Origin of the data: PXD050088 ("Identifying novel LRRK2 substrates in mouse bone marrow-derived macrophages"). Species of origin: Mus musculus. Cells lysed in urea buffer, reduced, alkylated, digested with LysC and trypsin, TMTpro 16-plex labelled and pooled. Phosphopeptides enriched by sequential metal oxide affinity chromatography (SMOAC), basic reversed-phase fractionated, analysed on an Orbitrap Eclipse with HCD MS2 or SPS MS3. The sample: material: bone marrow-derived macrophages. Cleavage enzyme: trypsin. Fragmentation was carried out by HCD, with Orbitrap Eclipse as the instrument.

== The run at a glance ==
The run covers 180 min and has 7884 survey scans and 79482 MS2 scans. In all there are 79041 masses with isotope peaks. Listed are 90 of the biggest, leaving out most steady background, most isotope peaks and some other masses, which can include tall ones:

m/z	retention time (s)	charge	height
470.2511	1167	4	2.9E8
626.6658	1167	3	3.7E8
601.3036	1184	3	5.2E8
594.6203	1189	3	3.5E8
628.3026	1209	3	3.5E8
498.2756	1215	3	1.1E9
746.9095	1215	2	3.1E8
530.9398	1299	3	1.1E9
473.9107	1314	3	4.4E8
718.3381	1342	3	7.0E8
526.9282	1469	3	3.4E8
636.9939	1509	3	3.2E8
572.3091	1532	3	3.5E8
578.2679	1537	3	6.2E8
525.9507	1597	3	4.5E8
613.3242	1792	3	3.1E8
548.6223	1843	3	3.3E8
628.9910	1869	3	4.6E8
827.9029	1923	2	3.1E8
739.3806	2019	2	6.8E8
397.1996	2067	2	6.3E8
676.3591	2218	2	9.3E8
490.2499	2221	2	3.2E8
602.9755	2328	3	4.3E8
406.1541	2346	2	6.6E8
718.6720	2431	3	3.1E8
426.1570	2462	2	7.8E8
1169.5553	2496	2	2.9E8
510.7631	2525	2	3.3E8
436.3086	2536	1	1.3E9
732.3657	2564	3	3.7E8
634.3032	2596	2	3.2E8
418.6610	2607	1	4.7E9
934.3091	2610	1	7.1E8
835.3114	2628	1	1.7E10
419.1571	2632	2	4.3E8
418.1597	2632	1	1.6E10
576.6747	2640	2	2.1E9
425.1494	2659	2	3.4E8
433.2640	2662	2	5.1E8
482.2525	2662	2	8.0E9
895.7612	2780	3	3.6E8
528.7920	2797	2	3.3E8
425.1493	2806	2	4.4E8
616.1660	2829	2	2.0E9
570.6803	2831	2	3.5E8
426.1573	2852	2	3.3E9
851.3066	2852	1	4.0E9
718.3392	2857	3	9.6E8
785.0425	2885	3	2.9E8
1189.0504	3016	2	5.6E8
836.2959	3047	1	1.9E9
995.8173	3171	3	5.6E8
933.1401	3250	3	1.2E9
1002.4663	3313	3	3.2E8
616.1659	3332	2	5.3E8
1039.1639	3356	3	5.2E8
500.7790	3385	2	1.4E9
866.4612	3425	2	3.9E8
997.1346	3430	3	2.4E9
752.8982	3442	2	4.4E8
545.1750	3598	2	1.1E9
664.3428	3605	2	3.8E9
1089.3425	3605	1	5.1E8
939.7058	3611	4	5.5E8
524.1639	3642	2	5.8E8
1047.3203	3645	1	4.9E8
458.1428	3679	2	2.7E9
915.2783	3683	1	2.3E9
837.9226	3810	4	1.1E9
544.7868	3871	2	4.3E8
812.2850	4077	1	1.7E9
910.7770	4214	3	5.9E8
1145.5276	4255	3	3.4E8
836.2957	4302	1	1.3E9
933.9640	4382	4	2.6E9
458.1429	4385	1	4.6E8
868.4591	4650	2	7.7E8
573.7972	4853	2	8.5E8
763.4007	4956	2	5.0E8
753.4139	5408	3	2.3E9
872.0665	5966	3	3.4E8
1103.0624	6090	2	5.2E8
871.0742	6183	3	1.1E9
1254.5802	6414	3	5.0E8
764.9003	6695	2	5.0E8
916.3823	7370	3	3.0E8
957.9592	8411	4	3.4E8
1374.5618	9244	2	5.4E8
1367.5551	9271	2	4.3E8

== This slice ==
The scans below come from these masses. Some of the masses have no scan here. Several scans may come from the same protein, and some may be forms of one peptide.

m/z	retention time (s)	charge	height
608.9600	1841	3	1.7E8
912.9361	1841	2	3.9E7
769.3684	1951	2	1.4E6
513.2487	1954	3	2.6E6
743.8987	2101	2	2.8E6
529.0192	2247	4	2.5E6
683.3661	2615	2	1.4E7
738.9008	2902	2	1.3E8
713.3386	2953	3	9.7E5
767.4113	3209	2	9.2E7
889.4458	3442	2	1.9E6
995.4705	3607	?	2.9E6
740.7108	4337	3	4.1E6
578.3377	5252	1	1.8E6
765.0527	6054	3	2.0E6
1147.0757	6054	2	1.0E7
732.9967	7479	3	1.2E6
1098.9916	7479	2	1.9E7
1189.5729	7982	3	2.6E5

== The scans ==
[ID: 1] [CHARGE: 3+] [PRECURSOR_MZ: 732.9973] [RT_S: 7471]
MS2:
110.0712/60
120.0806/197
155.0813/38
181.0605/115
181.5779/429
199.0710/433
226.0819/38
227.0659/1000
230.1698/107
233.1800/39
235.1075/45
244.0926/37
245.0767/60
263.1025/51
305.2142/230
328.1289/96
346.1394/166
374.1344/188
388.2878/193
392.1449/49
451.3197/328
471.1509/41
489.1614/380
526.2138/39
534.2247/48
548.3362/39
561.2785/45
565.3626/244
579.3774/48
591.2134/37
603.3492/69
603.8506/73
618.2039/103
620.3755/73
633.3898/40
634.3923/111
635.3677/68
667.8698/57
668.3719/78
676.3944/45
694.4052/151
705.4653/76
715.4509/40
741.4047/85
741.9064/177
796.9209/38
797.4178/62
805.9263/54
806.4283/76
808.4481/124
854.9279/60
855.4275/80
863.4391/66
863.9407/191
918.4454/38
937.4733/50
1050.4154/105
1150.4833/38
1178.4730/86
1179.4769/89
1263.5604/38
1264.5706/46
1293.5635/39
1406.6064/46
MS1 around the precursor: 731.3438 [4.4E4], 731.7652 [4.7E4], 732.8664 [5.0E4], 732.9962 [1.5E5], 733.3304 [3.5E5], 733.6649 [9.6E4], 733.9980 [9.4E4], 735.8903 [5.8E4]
Identified fragments: 120.0806 [Imm-F]; 226.0819 [NE-H2O internal]; 227.0659 [b2-H3PO4]; 235.1075 [DF-CO internal]; 244.0926 [NE internal]; 245.0767 [DE internal]; 263.1025 [DF internal]; 305.2142 [intact tag]; 374.1344 [b3-H3PO4]; 392.1449 [FDE internal]; 451.3197 [y1]; 489.1614 [b4-H3PO4]; 548.3362 [y2-NH3]; 561.2785 [FERQ internal]; 565.3626 [y2]; 603.3492 [y7 2+]; 603.8506 [y7 2+ M+1]; 618.2039 [b5-H3PO4]; 667.8698 [y8 2+]; 668.3719 [y8 2+ M+1]; 676.3944 [y3-H2O]; 694.4052 [y3]; 741.4047 [y9 2+]; 796.9209 [y10-H2O 2+]; 797.4178 [y10-NH3 2+]; 805.9263 [y10 2+]; 806.4283 [y10 2+ M+1]; 808.4481 [y4]; 854.9279 [y11-NH3 2+]; 855.4275 [y11-NH3 2+ M+1]; 863.4391 [y11 2+]; 1050.4154 [b8-H3PO4]; 1178.4730 [b9-H3PO4]; 1179.4769 [b9-H3PO4 M+1]
Call: [+42.0106]-S[+79.9663]DFDEFERQLNENK[+304.2071]
Certainty: very high, 99%
Protein: Splicing factor U2AF 65 kDa subunit (U2af2, P26369)

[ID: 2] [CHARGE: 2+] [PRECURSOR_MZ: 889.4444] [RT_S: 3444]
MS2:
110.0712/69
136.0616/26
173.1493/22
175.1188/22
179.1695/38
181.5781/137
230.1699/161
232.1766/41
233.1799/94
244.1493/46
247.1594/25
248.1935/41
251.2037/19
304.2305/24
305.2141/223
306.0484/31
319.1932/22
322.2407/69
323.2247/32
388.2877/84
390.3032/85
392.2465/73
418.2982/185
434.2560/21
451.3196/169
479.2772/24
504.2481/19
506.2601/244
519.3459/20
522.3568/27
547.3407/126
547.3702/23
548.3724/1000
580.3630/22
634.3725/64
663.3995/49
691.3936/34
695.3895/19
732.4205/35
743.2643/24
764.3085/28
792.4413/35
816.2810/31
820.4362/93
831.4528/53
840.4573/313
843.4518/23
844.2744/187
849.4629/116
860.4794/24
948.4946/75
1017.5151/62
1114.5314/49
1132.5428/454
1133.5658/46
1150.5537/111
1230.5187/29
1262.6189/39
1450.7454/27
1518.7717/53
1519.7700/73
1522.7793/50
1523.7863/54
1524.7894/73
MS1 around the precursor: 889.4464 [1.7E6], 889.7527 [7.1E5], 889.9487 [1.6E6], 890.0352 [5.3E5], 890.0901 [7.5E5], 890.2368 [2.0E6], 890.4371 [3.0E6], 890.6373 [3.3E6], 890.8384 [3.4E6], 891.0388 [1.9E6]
Identified fragments: 305.2141 [intact tag]; 390.3032 [a1]; 418.2982 [b1]; 451.3196 [y1]; 519.3459 [a2]; 547.3407 [b2]; 548.3724 [y2]; 634.3725 [b3]; 663.3995 [y3]; 691.3936 [b4]; 732.4205 [y4-H3PO4]; 792.4413 [a5]; 820.4362 [b5]; 840.4573 [prec-H3PO4 2+]; 860.4794 [y5-H3PO4]; 948.4946 [b6]; 1017.5151 [b7-H3PO4]; 1132.5428 [b8-H3PO4]; 1133.5658 [y8-H3PO4]; 1230.5187 [b8]; 1262.6189 [y9-H3PO4]
Call: [+304.2071]-LESGEQS[+79.9663]DPK[+304.2071]
Certainty: very high, 99%
Protein: Treacle protein (Tcof1, O08784)

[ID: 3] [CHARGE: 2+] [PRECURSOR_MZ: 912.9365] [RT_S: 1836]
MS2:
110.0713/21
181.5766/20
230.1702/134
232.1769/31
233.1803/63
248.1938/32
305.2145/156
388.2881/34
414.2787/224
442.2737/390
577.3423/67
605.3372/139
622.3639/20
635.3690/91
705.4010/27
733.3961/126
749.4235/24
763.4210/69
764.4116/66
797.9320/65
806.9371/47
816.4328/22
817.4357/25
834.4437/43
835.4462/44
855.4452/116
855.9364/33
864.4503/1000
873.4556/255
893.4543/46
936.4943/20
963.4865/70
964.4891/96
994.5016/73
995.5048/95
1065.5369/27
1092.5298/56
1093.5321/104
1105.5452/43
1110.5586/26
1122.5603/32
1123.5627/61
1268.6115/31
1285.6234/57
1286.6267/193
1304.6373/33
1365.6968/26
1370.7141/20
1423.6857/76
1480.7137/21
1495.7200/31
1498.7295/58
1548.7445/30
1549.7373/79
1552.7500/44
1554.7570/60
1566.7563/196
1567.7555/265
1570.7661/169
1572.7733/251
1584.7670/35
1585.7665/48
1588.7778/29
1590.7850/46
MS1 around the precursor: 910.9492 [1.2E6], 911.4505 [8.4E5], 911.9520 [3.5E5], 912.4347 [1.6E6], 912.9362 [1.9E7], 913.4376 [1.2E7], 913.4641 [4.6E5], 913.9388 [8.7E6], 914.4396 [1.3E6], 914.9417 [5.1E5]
Identified fragments: 110.0713 [Imm-H]; 305.2145 [intact tag]; 414.2787 [a1]; 442.2737 [b1]; 577.3423 [a2]; 605.3372 [b2]; 635.3690 [y3-H3PO4]; 705.4010 [a3]; 733.3961 [b3]; 764.4116 [y4-H3PO4]; 816.4328 [b4-H2O]; 834.4437 [b4]; 835.4462 [b4 M+1]; 893.4543 [y5-H3PO4]; 963.4865 [b5]; 994.5016 [y6-H3PO4]; 1092.5298 [b6]; 1122.5603 [y7-H3PO4]; 1285.6234 [y8-H3PO4]
Call: [+304.2071]-HYQTEEK[+304.2071]S[+79.9663]D
Certainty: very high, 99%
Protein: General transcription factor IIF subunit 2 (Gtf2f2, Q8R0A0)

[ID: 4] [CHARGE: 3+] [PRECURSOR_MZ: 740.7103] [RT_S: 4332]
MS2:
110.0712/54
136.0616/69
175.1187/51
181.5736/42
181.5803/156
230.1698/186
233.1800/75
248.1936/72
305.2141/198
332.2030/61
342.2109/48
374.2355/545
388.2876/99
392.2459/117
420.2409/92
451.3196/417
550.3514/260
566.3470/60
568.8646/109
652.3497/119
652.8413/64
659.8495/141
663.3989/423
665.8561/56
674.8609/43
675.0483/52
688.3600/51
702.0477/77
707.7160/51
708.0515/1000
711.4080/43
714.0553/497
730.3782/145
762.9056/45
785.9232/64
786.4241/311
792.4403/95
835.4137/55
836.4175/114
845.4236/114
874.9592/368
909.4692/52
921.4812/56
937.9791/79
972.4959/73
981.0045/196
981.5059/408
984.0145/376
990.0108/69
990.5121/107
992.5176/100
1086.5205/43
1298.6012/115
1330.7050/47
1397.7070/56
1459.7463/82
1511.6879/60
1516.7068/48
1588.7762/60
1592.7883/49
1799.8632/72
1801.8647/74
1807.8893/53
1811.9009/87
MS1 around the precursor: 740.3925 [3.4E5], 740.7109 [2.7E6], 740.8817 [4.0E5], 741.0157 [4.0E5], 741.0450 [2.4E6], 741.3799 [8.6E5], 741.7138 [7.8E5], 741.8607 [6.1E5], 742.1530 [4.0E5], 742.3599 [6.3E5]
Identified fragments: 305.2141 [intact tag]; 332.2030 [y3 2+]; 451.3196 [y1]; 566.3470 [y2]; 663.3989 [y3]; 665.8561 [b9-H3PO4 2+]; 708.0515 [prec-H3PO4 3+]; 730.3782 [b10-H3PO4 2+]; 792.4403 [y4]; 836.4175 [b12-H3PO4 2+]; 874.9592 [y12 2+]; 921.4812 [y5]; 1330.7050 [b9-H3PO4]; 1459.7463 [b10-H3PO4]
Call: [+304.2071]-S[+79.9663]PQGREFLEEPDK[+304.2071]
Certainty: very high, 99%
Protein: ORC ubiquitin ligase 1 (Obi1, Q8K2Y0)

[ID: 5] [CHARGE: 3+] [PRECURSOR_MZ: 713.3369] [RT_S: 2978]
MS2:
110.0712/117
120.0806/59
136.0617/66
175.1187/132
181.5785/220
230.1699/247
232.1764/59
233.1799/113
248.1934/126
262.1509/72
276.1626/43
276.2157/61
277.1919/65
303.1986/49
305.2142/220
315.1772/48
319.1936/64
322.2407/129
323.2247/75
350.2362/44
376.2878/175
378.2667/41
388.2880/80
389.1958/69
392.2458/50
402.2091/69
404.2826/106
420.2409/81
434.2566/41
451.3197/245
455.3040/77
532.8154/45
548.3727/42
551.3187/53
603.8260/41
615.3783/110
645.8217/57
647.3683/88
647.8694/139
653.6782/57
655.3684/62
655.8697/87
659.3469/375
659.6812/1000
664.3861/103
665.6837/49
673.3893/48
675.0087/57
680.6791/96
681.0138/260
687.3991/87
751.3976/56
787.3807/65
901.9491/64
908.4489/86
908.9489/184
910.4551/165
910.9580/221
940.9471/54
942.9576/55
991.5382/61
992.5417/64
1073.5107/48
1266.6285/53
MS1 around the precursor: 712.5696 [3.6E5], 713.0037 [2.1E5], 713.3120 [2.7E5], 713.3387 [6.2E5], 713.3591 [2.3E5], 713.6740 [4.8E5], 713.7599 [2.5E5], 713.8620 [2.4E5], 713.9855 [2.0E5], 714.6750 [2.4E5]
Identified fragments: 120.0806 [Imm-F]; 175.1187 [y1]; 262.1509 [y2]; 305.2142 [intact tag]; 315.1772 [y6-H3PO4 2+]; 376.2878 [a1]; 402.2091 [y4-H3PO4]; 404.2826 [b1]; 551.3187 [b2]; 680.6791 [prec-H3PO4 3+]; 687.3991 [b4-CH4SO]; 751.3976 [b4]
Call: [+304.2071]-VM[+15.9949]AEAQGFQEARAS[+79.9663]SR
Certainty: moderate, 70%
Other contenders: [+304.2071]-VM[+15.9949]AEAQGFQEARASS[+79.9663]R - very low, 10%; anything else - very low, 20%
Localization is not certain.
Protein: Tumor necrosis factor receptor superfamily member 1B (Tnfrsf1b, P25119)

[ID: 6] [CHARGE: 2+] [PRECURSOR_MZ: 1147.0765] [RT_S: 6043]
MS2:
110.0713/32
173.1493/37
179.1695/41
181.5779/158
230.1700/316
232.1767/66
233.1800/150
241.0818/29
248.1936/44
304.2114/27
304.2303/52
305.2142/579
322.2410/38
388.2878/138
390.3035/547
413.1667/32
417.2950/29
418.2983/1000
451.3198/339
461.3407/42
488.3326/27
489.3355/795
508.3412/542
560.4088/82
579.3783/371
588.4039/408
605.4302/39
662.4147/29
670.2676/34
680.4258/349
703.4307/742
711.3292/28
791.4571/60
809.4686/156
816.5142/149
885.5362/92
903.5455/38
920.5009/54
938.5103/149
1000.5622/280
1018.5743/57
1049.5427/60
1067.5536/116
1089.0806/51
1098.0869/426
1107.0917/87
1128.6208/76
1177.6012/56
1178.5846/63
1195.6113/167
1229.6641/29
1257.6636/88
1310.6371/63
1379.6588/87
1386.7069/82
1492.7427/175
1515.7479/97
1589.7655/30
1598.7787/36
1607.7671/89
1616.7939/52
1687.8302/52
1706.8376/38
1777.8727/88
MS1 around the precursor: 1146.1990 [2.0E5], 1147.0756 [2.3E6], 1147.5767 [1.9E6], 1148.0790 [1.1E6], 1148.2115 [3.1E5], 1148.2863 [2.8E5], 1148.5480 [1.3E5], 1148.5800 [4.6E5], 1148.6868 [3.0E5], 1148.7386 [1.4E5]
Identified fragments: 305.2142 [intact tag]; 390.3035 [a1]; 418.2983 [b1]; 451.3198 [y1]; 461.3407 [a2]; 489.3355 [b2]; 508.3412 [y2]; 560.4088 [a3]; 579.3783 [y3]; 588.4039 [b3]; 662.4147 [y4-H2O]; 680.4258 [y4]; 703.4307 [b4]; 791.4571 [y5-H2O]; 809.4686 [y5]; 816.5142 [b5]; 885.5362 [b6-H3PO4]; 920.5009 [y6-H2O]; 938.5103 [y6]; 1000.5622 [b7-H3PO4]; 1049.5427 [y7-H2O]; 1067.5536 [y7]; 1098.0869 [prec-H3PO4 2+]; 1128.6208 [b8-H3PO4]; 1177.6012 [y8-H2O]; 1178.5846 [y8-NH3]; 1195.6113 [y8]; 1257.6636 [b9-H3PO4]; 1310.6371 [y9]; 1379.6588 [y10-H3PO4]; 1386.7069 [b10-H3PO4]; 1492.7427 [y11-H3PO4]; 1515.7479 [b11-H3PO4]; 1607.7671 [y12-H3PO4]; 1616.7939 [b12-H3PO4]; 1687.8302 [b13-H3PO4]; 1706.8376 [y13-H3PO4]; 1777.8727 [y14-H3PO4]
Call: [+304.2071]-IAVDLS[+79.9663]DQEEETAGK[+304.2071]
Certainty: very high, 99%
Protein: tRNA (guanine(26)-N(2))-dimethyltransferase (Trmt1, Q3TX08)

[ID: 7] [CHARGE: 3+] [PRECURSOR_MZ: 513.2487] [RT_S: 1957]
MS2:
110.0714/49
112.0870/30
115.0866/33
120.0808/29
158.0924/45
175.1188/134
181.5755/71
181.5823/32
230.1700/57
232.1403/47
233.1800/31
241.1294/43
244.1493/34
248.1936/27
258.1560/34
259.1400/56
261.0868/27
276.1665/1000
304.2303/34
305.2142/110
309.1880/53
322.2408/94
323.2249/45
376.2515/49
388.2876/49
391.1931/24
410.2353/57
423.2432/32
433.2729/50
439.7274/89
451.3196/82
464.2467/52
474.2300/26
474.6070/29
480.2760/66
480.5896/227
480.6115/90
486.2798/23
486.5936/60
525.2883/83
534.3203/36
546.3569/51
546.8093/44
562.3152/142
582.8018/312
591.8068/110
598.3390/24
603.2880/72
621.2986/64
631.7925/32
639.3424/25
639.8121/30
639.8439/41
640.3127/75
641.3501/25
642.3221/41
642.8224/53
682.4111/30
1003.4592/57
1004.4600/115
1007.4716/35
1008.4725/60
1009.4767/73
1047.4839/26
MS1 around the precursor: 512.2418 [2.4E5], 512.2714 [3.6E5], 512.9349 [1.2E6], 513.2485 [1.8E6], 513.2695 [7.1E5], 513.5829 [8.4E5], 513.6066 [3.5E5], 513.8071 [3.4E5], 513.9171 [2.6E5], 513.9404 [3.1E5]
Identified fragments: 112.0870 [Imm-R-NH3]; 120.0808 [Imm-F]; 158.0924 [y1-NH3]; 175.1188 [y1]; 258.1560 [y2-H2O]; 259.1400 [y2-NH3]; 276.1665 [y2]; 305.2142 [intact tag]; 376.2515 [b1]; 391.1931 [y3]; 410.2353 [b5 2+]; 433.2729 [b2]; 439.7274 [y7-H3PO4 2+]; 474.2300 [y4-H3PO4]; 480.5896 [prec-H3PO4 3+]; 525.2883 [b7-H3PO4 2+]; 534.3203 [a3]; 562.3152 [b3]; 582.8018 [b8-H3PO4 2+]; 621.2986 [y5-H3PO4]; 631.7925 [b8 2+]
Call: [+304.2071]-AGETRFT[+79.9663]DTR
Certainty: very high, 98%
Protein: Elongation factor 2 (Eef2, P58252)

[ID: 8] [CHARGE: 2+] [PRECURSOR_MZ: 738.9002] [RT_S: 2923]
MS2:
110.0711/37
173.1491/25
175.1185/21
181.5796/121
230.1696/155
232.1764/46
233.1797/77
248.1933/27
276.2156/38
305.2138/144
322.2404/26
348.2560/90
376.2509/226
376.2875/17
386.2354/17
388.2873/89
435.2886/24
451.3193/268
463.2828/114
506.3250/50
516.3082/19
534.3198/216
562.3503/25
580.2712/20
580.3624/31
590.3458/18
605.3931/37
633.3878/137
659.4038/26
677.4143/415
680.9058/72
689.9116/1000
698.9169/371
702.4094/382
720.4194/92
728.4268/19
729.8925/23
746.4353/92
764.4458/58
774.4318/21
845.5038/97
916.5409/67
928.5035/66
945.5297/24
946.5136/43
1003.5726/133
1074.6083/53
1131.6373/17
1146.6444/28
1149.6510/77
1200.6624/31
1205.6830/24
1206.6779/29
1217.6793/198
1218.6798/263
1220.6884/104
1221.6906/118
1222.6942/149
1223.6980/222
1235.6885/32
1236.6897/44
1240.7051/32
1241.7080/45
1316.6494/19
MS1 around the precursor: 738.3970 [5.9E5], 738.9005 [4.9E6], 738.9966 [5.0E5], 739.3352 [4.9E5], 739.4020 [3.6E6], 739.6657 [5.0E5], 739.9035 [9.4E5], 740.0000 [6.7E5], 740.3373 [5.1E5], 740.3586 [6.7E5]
Identified fragments: 305.2138 [intact tag]; 348.2560 [a1]; 376.2509 [b1]; 435.2886 [a2]; 451.3193 [y1]; 463.2828 [b2]; 506.3250 [a3]; 516.3082 [b3-H2O]; 534.3198 [b3]; 562.3503 [y2-H2O]; 580.3624 [y2]; 605.3931 [a4]; 633.3878 [b4]; 659.4038 [y3-H2O]; 677.4143 [y3]; 689.9116 [prec-H3PO4 2+]; 702.4094 [b5-H3PO4]; 729.8925 [prec-H2O 2+]; 746.4353 [y4-H3PO4]; 845.5038 [y5-H3PO4]; 916.5409 [y6-H3PO4]; 928.5035 [b7-H3PO4]; 1003.5726 [y7-H3PO4]
Call: [+304.2071]-ASAVS[+79.9663]PEK[+304.2071]
Certainty: very high, 99%
Protein: Treacle protein (Tcof1, O08784)

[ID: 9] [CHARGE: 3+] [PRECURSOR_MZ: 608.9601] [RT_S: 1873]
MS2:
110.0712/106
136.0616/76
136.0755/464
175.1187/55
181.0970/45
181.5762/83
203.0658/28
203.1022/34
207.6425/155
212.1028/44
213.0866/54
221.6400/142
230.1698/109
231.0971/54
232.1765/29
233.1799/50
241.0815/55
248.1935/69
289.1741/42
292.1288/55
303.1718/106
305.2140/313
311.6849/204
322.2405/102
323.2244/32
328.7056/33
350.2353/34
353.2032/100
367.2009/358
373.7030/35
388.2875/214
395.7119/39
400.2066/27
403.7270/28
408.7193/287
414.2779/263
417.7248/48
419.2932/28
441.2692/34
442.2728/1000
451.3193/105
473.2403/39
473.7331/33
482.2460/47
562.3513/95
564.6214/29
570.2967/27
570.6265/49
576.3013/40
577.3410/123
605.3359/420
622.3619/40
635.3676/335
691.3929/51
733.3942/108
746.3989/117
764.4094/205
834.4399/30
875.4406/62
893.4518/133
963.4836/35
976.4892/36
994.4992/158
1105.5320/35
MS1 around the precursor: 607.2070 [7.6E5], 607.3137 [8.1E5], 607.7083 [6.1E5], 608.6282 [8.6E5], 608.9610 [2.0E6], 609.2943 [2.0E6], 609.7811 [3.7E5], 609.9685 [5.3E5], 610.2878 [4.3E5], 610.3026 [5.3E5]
Same neutral mass as scan 3, at another charge. Shared peaks include scan 3's b1, b2, b3, b4 and b5.
Identified fragments: 110.0712 [Imm-H]; 136.0755 [Imm-Y]; 203.0658 [y2-H3PO4]; 203.1022 [TE-CO internal]; 213.0866 [TE-H2O internal]; 221.6400 [b1 2+]; 231.0971 [TE internal]; 292.1288 [YQ internal]; 303.1718 [b2 2+]; 305.2140 [intact tag]; 367.2009 [b3 2+]; 408.7193 [b4-H2O 2+]; 414.2779 [a1]; 417.7248 [b4 2+]; 442.2728 [b1]; 473.2403 [b5-H2O 2+]; 473.7331 [b5-NH3 2+]; 482.2460 [b5 2+]; 562.3513 [EK[+304.2071] internal]; 576.3013 [prec-H3PO4 3+]; 577.3410 [a2]; 605.3359 [b2]; 635.3676 [y3-H3PO4]; 691.3929 [EEK[+304.2071] internal]; 733.3942 [b3]; 764.4094 [y4-H3PO4]; 834.4399 [b4]; 893.4518 [y5-H3PO4]; 963.4836 [b5]; 994.4992 [y6-H3PO4]
Call: [+304.2071]-HYQTEEK[+304.2071]S[+79.9663]D
Certainty: very high, 99%
Protein: General transcription factor IIF subunit 2 (Gtf2f2, Q8R0A0)

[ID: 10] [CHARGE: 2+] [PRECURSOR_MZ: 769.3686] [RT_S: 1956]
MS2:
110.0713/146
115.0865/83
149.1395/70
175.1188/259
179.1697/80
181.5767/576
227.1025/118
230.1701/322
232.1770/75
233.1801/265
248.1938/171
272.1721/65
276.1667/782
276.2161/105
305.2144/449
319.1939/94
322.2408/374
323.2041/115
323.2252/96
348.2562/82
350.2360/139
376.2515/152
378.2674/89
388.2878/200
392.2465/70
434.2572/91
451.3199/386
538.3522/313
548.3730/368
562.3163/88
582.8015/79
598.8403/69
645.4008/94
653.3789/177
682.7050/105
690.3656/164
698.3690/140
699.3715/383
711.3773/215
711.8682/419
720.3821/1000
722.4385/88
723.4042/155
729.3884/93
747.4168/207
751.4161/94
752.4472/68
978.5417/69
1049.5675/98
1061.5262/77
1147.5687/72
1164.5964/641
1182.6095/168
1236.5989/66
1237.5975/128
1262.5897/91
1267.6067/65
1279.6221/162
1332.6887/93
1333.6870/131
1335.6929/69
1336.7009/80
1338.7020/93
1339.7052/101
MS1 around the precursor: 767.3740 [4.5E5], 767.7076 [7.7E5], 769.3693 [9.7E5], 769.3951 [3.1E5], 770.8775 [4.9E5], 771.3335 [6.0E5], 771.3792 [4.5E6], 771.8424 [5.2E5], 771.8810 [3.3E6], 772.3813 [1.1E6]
The same neutral mass as scan 7, at another charge and at about the same time. Recurring here: scan 7's b1, b3, y1 and y2.
Identified fragments: 175.1188 [y1]; 276.1667 [y2]; 305.2144 [intact tag]; 348.2562 [a1]; 376.2515 [b1]; 562.3163 [b3]; 582.8015 [b8-H3PO4 2+]; 720.3821 [prec-H3PO4 2+]; 1049.5675 [b7-H3PO4]; 1164.5964 [b8-H3PO4]
Call: [+304.2071]-AGETRFT[+79.9663]DTR
Certainty: low, 50%
Other contenders: [+304.2071]-AGET[+79.9663]RFTDTR - low, 45%
Localization is not certain.
Protein: Elongation factor 2 (Eef2, P58252)

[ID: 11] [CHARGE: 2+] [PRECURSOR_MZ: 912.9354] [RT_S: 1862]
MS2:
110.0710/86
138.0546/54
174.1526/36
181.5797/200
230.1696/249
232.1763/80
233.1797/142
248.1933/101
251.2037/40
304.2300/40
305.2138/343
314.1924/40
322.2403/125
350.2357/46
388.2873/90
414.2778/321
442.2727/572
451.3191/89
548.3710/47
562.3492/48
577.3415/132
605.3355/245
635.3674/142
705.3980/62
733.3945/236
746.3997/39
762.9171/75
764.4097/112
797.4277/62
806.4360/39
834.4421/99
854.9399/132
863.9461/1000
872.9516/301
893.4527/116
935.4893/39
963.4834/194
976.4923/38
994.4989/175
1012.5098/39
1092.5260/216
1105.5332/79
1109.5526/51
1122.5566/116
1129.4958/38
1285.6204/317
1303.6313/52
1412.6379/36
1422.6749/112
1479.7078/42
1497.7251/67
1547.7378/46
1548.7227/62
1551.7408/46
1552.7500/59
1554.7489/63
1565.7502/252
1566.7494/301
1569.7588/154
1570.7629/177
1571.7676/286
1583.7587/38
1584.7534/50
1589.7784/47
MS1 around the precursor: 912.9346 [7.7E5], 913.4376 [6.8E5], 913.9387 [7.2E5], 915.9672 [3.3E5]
Same precursor as scan 3 and at about the same time. Shared peaks include that scan's b1, b2, b3, b4, b5 and b6.
Identified fragments: 110.0710 [Imm-H]; 305.2138 [intact tag]; 414.2778 [a1]; 442.2727 [b1]; 562.3492 [EK[+304.2071] internal]; 577.3415 [a2]; 605.3355 [b2]; 635.3674 [y3-H3PO4]; 705.3980 [a3]; 733.3945 [b3]; 762.9171 [b7 2+]; 764.4097 [y4-H3PO4]; 797.4277 [b8-H3PO4 2+]; 834.4421 [b4]; 863.9461 [prec-H3PO4 2+]; 893.4527 [y5-H3PO4]; 935.4893 [a5]; 963.4834 [b5]; 994.4989 [y6-H3PO4]; 1092.5260 [b6]; 1122.5566 [y7-H3PO4]; 1285.6204 [y8-H3PO4]
Call: [+304.2071]-HYQTEEK[+304.2071]S[+79.9663]D
Certainty: very high, 99%
Protein: General transcription factor IIF subunit 2 (Gtf2f2, Q8R0A0)

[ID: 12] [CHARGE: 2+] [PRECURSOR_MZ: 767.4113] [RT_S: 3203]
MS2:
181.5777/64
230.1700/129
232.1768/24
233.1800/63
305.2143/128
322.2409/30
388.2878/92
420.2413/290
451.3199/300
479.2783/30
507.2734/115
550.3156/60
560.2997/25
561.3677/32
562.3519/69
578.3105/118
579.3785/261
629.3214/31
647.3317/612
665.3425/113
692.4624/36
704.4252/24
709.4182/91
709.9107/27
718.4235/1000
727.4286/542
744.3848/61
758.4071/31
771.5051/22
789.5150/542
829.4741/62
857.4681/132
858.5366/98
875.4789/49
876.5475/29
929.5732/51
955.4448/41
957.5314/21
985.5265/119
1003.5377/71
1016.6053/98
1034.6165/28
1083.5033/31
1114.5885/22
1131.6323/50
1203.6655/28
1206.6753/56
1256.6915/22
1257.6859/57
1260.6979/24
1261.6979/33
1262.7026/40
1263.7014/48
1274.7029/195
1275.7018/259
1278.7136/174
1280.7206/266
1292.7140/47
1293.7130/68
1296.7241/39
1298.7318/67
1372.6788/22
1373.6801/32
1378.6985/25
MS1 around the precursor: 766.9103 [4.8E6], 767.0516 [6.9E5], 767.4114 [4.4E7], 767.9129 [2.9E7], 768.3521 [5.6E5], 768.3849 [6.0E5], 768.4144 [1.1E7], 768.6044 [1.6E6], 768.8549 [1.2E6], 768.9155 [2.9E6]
Identified fragments: 305.2143 [intact tag]; 420.2413 [b1]; 451.3199 [y1]; 479.2783 [a2]; 507.2734 [b2]; 550.3156 [a3]; 560.2997 [b3-H2O]; 561.3677 [y2-H2O]; 562.3519 [y2-NH3]; 578.3105 [b3]; 579.3785 [y2]; 647.3317 [b4-H3PO4]; 692.4624 [y3]; 718.4235 [prec-H3PO4 2+]; 744.3848 [b5-H3PO4]; 758.4071 [prec-H2O 2+]; 771.5051 [y4-H2O]; 789.5150 [y4]; 857.4681 [b6-H3PO4]; 858.5366 [y5-H3PO4]; 929.5732 [y6-H3PO4]; 955.4448 [b6]; 985.5265 [b7-H3PO4]; 1016.6053 [y7-H3PO4]; 1083.5033 [b7]; 1114.5885 [y7]
Call: [+304.2071]-DSAS[+79.9663]PIQK[+304.2071]
Certainty: very high, 99%
Protein: Treacle protein (Tcof1, O08784)

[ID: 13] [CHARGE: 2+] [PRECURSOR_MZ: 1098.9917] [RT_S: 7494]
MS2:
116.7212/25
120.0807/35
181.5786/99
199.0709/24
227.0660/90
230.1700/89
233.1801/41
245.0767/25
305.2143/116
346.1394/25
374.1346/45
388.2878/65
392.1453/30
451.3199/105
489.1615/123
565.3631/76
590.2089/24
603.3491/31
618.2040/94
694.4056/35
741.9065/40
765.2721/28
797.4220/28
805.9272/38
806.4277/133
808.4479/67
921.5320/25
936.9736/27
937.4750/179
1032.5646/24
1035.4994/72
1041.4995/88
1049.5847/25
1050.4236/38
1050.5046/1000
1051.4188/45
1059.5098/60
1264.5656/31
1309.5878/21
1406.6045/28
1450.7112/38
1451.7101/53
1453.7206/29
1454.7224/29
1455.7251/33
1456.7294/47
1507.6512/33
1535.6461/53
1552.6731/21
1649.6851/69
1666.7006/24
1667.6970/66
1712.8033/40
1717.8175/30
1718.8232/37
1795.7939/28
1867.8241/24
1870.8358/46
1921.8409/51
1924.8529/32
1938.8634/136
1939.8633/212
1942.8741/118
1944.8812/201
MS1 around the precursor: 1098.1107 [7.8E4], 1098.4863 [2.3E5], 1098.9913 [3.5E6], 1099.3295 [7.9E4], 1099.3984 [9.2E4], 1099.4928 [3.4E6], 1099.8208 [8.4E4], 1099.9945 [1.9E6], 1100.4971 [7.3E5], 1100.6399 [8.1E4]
Same neutral mass as scan 1, in a different charge state and at about the same time. The peaks in common include scan 1's y1, y2, y3, y4, y7 2+ and y10 2+.
Identified fragments: 120.0807 [Imm-F]; 227.0660 [b2-H3PO4]; 305.2143 [intact tag]; 374.1346 [b3-H3PO4]; 392.1453 [FDE internal]; 451.3199 [y1]; 489.1615 [b4-H3PO4]; 565.3631 [y2]; 603.3491 [y7 2+]; 618.2040 [b5-H3PO4]; 694.4056 [y3]; 765.2721 [b6-H3PO4]; 805.9272 [y10 2+]; 808.4479 [y4]; 921.5320 [y5]; 936.9736 [y12 2+]; 1032.5646 [y6-NH3]; 1049.5847 [y6]; 1050.4236 [b8-H3PO4]; 1051.4188 [b8-H3PO4 M+1]
Call: [+42.0106]-S[+79.9663]DFDEFERQLNENK[+304.2071]
Certainty: very high, 99%
Protein: Splicing factor U2AF 65 kDa subunit (U2af2, P26369)

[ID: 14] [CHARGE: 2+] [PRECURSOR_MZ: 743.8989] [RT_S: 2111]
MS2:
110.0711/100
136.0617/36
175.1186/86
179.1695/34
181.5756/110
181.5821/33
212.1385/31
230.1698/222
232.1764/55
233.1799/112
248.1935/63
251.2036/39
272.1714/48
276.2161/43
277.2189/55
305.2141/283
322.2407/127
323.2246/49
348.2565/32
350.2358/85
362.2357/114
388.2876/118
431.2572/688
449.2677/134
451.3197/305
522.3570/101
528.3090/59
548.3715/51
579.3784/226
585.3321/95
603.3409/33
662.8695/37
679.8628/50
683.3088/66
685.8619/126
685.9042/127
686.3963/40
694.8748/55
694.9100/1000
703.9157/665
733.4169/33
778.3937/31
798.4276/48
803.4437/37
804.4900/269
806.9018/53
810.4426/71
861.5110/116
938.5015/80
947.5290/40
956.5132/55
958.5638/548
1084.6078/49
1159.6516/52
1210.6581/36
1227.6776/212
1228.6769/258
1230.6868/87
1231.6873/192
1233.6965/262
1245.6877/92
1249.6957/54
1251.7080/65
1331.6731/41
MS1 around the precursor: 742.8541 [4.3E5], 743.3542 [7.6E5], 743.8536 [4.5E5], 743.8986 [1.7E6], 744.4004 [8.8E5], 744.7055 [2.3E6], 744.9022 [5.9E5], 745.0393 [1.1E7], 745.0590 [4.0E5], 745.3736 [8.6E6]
Identified fragments: 305.2141 [intact tag]; 362.2357 [b1]; 431.2572 [y6 2+]; 451.3197 [y1]; 522.3570 [y2]; 528.3090 [b3-H3PO4]; 579.3784 [y3]; 585.3321 [b4-H3PO4]; 683.3088 [b4]; 694.9100 [prec-H3PO4 2+]; 804.4900 [y5]; 810.4426 [b6-H3PO4]; 861.5110 [y6]; 938.5015 [b8-H3PO4]; 958.5638 [y7]
Call: [+304.2071]-GS[+79.9663]PGPQGAK[+304.2071]
Certainty: very high, 99%
Protein: Treacle protein (Tcof1, O08784)

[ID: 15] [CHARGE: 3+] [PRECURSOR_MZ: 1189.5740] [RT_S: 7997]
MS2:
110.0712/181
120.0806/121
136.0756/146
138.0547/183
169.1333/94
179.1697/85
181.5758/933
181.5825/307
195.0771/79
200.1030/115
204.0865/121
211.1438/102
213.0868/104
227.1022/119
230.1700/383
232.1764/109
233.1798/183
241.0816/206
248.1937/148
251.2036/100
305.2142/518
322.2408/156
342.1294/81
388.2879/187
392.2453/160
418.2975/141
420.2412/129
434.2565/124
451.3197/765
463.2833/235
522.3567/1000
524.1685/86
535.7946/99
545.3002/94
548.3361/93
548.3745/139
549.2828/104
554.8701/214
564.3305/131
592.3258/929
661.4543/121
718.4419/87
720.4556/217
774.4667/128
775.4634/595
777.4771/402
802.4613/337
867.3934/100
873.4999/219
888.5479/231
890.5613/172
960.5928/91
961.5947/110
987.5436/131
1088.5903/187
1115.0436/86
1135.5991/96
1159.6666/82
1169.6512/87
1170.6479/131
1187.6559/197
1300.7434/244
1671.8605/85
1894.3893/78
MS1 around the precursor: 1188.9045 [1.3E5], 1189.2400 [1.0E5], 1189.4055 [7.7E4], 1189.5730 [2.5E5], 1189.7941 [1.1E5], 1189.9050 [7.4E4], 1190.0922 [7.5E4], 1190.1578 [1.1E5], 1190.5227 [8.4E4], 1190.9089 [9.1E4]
Identified fragments: 200.1030 [AQ internal]; 211.1438 [PL internal]; 227.1022 [EP internal]; 305.2142 [intact tag]; 392.2453 [b1]; 451.3197 [y1]; 463.2833 [b2]; 522.3567 [y2]; 564.3305 [a3]; 592.3258 [b3]; 720.4556 [y4]; 774.4667 [a5]; 777.4771 [y5]; 802.4613 [b5]; 873.4999 [b6]; 890.5613 [y6]; 961.5947 [y7]; 987.5436 [b7]; 1088.5903 [b8]; 1159.6666 [a9]; 1169.6512 [b9-H2O]; 1187.6559 [b9]; 1300.7434 [b10]
Call: [+304.2071]-SAEPLANTVLAS[+79.9663]ET[+79.9663]EEEGNAQALGPTAK[+304.2071]
Certainty: very high, 99%
Protein: Treacle protein (Tcof1, O08784)

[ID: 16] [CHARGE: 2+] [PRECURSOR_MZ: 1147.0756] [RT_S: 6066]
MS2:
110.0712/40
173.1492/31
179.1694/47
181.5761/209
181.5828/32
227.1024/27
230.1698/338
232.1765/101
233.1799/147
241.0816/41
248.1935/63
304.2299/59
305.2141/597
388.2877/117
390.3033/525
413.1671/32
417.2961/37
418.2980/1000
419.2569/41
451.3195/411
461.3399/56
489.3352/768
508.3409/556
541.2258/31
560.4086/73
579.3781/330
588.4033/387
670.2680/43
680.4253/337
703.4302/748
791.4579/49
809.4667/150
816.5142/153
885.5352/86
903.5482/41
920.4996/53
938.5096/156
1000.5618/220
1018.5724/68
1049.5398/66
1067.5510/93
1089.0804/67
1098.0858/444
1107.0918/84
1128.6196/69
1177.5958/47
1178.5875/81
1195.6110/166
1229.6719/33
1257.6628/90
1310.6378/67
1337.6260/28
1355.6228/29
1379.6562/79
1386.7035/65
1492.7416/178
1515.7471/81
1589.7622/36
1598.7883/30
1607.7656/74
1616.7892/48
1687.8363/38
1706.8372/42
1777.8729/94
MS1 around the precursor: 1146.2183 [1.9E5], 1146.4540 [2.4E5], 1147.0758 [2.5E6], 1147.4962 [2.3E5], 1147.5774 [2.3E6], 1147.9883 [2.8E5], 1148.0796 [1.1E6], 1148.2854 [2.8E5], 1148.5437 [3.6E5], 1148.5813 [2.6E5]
The same precursor as scan 6 and at about the same time. Recurring here: scan 6's y2, y3, y4, y5, y6, y7, y8 and y9.
Identified fragments: 305.2141 [intact tag]; 390.3033 [a1]; 418.2980 [b1]; 451.3195 [y1]; 461.3399 [a2]; 489.3352 [b2]; 508.3409 [y2]; 560.4086 [a3]; 579.3781 [y3]; 588.4033 [b3]; 680.4253 [y4]; 703.4302 [b4]; 791.4579 [y5-H2O]; 809.4667 [y5]; 816.5142 [b5]; 885.5352 [b6-H3PO4]; 920.4996 [y6-H2O]; 938.5096 [y6]; 1000.5618 [b7-H3PO4]; 1049.5398 [y7-H2O]; 1067.5510 [y7]; 1098.0858 [prec-H3PO4 2+]; 1128.6196 [b8-H3PO4]; 1177.5958 [y8-H2O]; 1178.5875 [y8-NH3]; 1195.6110 [y8]; 1257.6628 [b9-H3PO4]; 1310.6378 [y9]; 1337.6260 [b9-H2O]; 1379.6562 [y10-H3PO4]; 1386.7035 [b10-H3PO4]; 1492.7416 [y11-H3PO4]; 1515.7471 [b11-H3PO4]; 1607.7656 [y12-H3PO4]; 1616.7892 [b12-H3PO4]; 1687.8363 [b13-H3PO4]; 1706.8372 [y13-H3PO4]; 1777.8729 [y14-H3PO4]
Call: [+304.2071]-IAVDLS[+79.9663]DQEEETAGK[+304.2071]
Certainty: very high, 99%
Protein: tRNA (guanine(26)-N(2))-dimethyltransferase (Trmt1, Q3TX08)

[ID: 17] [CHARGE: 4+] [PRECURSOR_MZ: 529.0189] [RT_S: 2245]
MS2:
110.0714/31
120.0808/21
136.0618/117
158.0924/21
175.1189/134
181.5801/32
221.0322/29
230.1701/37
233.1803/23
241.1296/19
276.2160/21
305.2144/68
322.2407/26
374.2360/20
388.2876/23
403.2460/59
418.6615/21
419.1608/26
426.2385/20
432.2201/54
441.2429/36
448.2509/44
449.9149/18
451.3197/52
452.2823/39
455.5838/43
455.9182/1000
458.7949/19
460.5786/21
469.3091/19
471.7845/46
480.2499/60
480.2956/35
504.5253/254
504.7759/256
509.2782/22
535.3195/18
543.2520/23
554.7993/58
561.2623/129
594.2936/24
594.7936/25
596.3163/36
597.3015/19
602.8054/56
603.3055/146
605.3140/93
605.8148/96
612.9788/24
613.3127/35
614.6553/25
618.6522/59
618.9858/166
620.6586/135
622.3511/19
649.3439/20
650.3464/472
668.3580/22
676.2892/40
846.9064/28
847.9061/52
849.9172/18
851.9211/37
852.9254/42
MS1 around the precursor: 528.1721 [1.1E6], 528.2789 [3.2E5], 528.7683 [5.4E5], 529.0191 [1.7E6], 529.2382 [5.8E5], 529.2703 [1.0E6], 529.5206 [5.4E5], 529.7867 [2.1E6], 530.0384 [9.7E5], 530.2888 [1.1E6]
Identified fragments: 120.0808 [Imm-F]; 158.0924 [y1-NH3]; 175.1189 [y1]; 305.2144 [intact tag]; 432.2201 [y3]; 452.2823 [b1]; 455.9182 [y8 3+]; 504.5253 [prec-H3PO4 4+]; 504.7759 [prec-H3PO4 4+ M+1]; 535.3195 [b2-H3PO4]; 543.2520 [y4-H2O]; 554.7993 [y6 2+]; 561.2623 [y4]; 650.3464 [b3-H3PO4]; 676.2892 [y5]
Call: [+304.2071]-FT[+79.9663]DTRK[+304.2071]DEQER
Certainty: moderate, 80%
Other contenders: [+304.2071]-FTDT[+79.9663]RK[+304.2071]DEQER - very low, 15%
Localization is not certain.
Protein: Elongation factor 2 (Eef2, P58252)

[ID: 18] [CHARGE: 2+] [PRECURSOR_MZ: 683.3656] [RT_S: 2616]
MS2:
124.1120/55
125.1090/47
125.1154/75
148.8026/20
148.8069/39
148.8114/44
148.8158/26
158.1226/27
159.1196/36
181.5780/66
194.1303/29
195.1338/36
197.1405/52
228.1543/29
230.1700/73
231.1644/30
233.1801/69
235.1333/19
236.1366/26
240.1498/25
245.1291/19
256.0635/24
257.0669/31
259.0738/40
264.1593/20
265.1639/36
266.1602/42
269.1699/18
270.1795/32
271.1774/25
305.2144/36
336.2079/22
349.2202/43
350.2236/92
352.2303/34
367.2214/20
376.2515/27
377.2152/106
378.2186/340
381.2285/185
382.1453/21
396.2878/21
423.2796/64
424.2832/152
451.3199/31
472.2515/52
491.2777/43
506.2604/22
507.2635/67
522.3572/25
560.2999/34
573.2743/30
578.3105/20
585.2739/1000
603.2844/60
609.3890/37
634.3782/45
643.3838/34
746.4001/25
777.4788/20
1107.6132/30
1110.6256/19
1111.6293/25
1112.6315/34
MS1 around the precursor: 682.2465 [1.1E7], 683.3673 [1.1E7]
Identified fragments: 305.2144 [intact tag]; 376.2515 [b1]; 451.3199 [y1]; 491.2777 [b2]; 522.3572 [y2]; 560.2999 [b3-H3PO4]; 609.3890 [y3]; 634.3782 [prec-H3PO4 2+]; 746.4001 [b5-H3PO4]; 777.4788 [y5-H3PO4]
Call: [+304.2071]-ADS[+79.9663]VSAK[+304.2071]
Certainty: low, 50%
Other contenders: [+304.2071]-ADSVS[+79.9663]AK[+304.2071] - low, 40%
Localization is not certain.
Protein: Treacle protein (Tcof1, O08784)

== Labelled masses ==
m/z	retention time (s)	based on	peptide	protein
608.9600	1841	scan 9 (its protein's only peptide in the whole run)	[+304.2071]-HYQTEEK[+304.2071]S[+79.9663]D	Gtf2f2 (rests on one peptide)
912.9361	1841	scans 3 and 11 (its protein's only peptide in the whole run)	[+304.2071]-HYQTEEK[+304.2071]S[+79.9663]D	Gtf2f2 (rests on one peptide)
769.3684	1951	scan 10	[+304.2071]-AGETRFT[+79.9663]DTR (site uncertain)	Eef2
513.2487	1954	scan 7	[+304.2071]-AGETRFT[+79.9663]DTR	Eef2
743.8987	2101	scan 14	[+304.2071]-GS[+79.9663]PGPQGAK[+304.2071]	Tcof1
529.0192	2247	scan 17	[+304.2071]-FT[+79.9663]DTRK[+304.2071]DEQER (site uncertain)	Eef2
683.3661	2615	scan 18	[+304.2071]-ADS[+79.9663]VSAK[+304.2071] (site uncertain)	Tcof1
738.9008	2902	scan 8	[+304.2071]-ASAVS[+79.9663]PEK[+304.2071]	Tcof1
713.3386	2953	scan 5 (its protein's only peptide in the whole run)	[+304.2071]-VM[+15.9949]AEAQGFQEARAS[+79.9663]SR (site uncertain)	Tnfrsf1b (rests on one peptide)
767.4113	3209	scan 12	[+304.2071]-DSAS[+79.9663]PIQK[+304.2071]	Tcof1
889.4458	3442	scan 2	[+304.2071]-LESGEQS[+79.9663]DPK[+304.2071]	Tcof1
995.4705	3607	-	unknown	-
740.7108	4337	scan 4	[+304.2071]-S[+79.9663]PQGREFLEEPDK[+304.2071]	Obi1
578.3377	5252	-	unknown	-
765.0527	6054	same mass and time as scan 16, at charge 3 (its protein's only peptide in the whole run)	[+304.2071]-IAVDLS[+79.9663]DQEEETAGK[+304.2071]	Trmt1 (rests on one peptide)
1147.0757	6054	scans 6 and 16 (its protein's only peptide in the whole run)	[+304.2071]-IAVDLS[+79.9663]DQEEETAGK[+304.2071]	Trmt1 (rests on one peptide)
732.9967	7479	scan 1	[+42.0106]-S[+79.9663]DFDEFERQLNENK[+304.2071]	U2af2
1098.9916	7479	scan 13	[+42.0106]-S[+79.9663]DFDEFERQLNENK[+304.2071]	U2af2
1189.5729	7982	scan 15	[+304.2071]-SAEPLANTVLAS[+79.9663]ET[+79.9663]EEEGNAQALGPTAK[+304.2071]	Tcof1

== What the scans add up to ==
- Scans 2, 8, 12, 14, 15 and 18: 6 peptides of Treacle protein (Tcof1, O08784). These scans cover residues 158-185, 307-313, 1212-1219, 1241-1249, 1261-1270 and 1300-1307 of its 1320 residues.
- Scans 7, 10 and 17: 2 peptides of Elongation factor 2 (Eef2, P58252). These scans cover residues 51-66 of its 858 residues.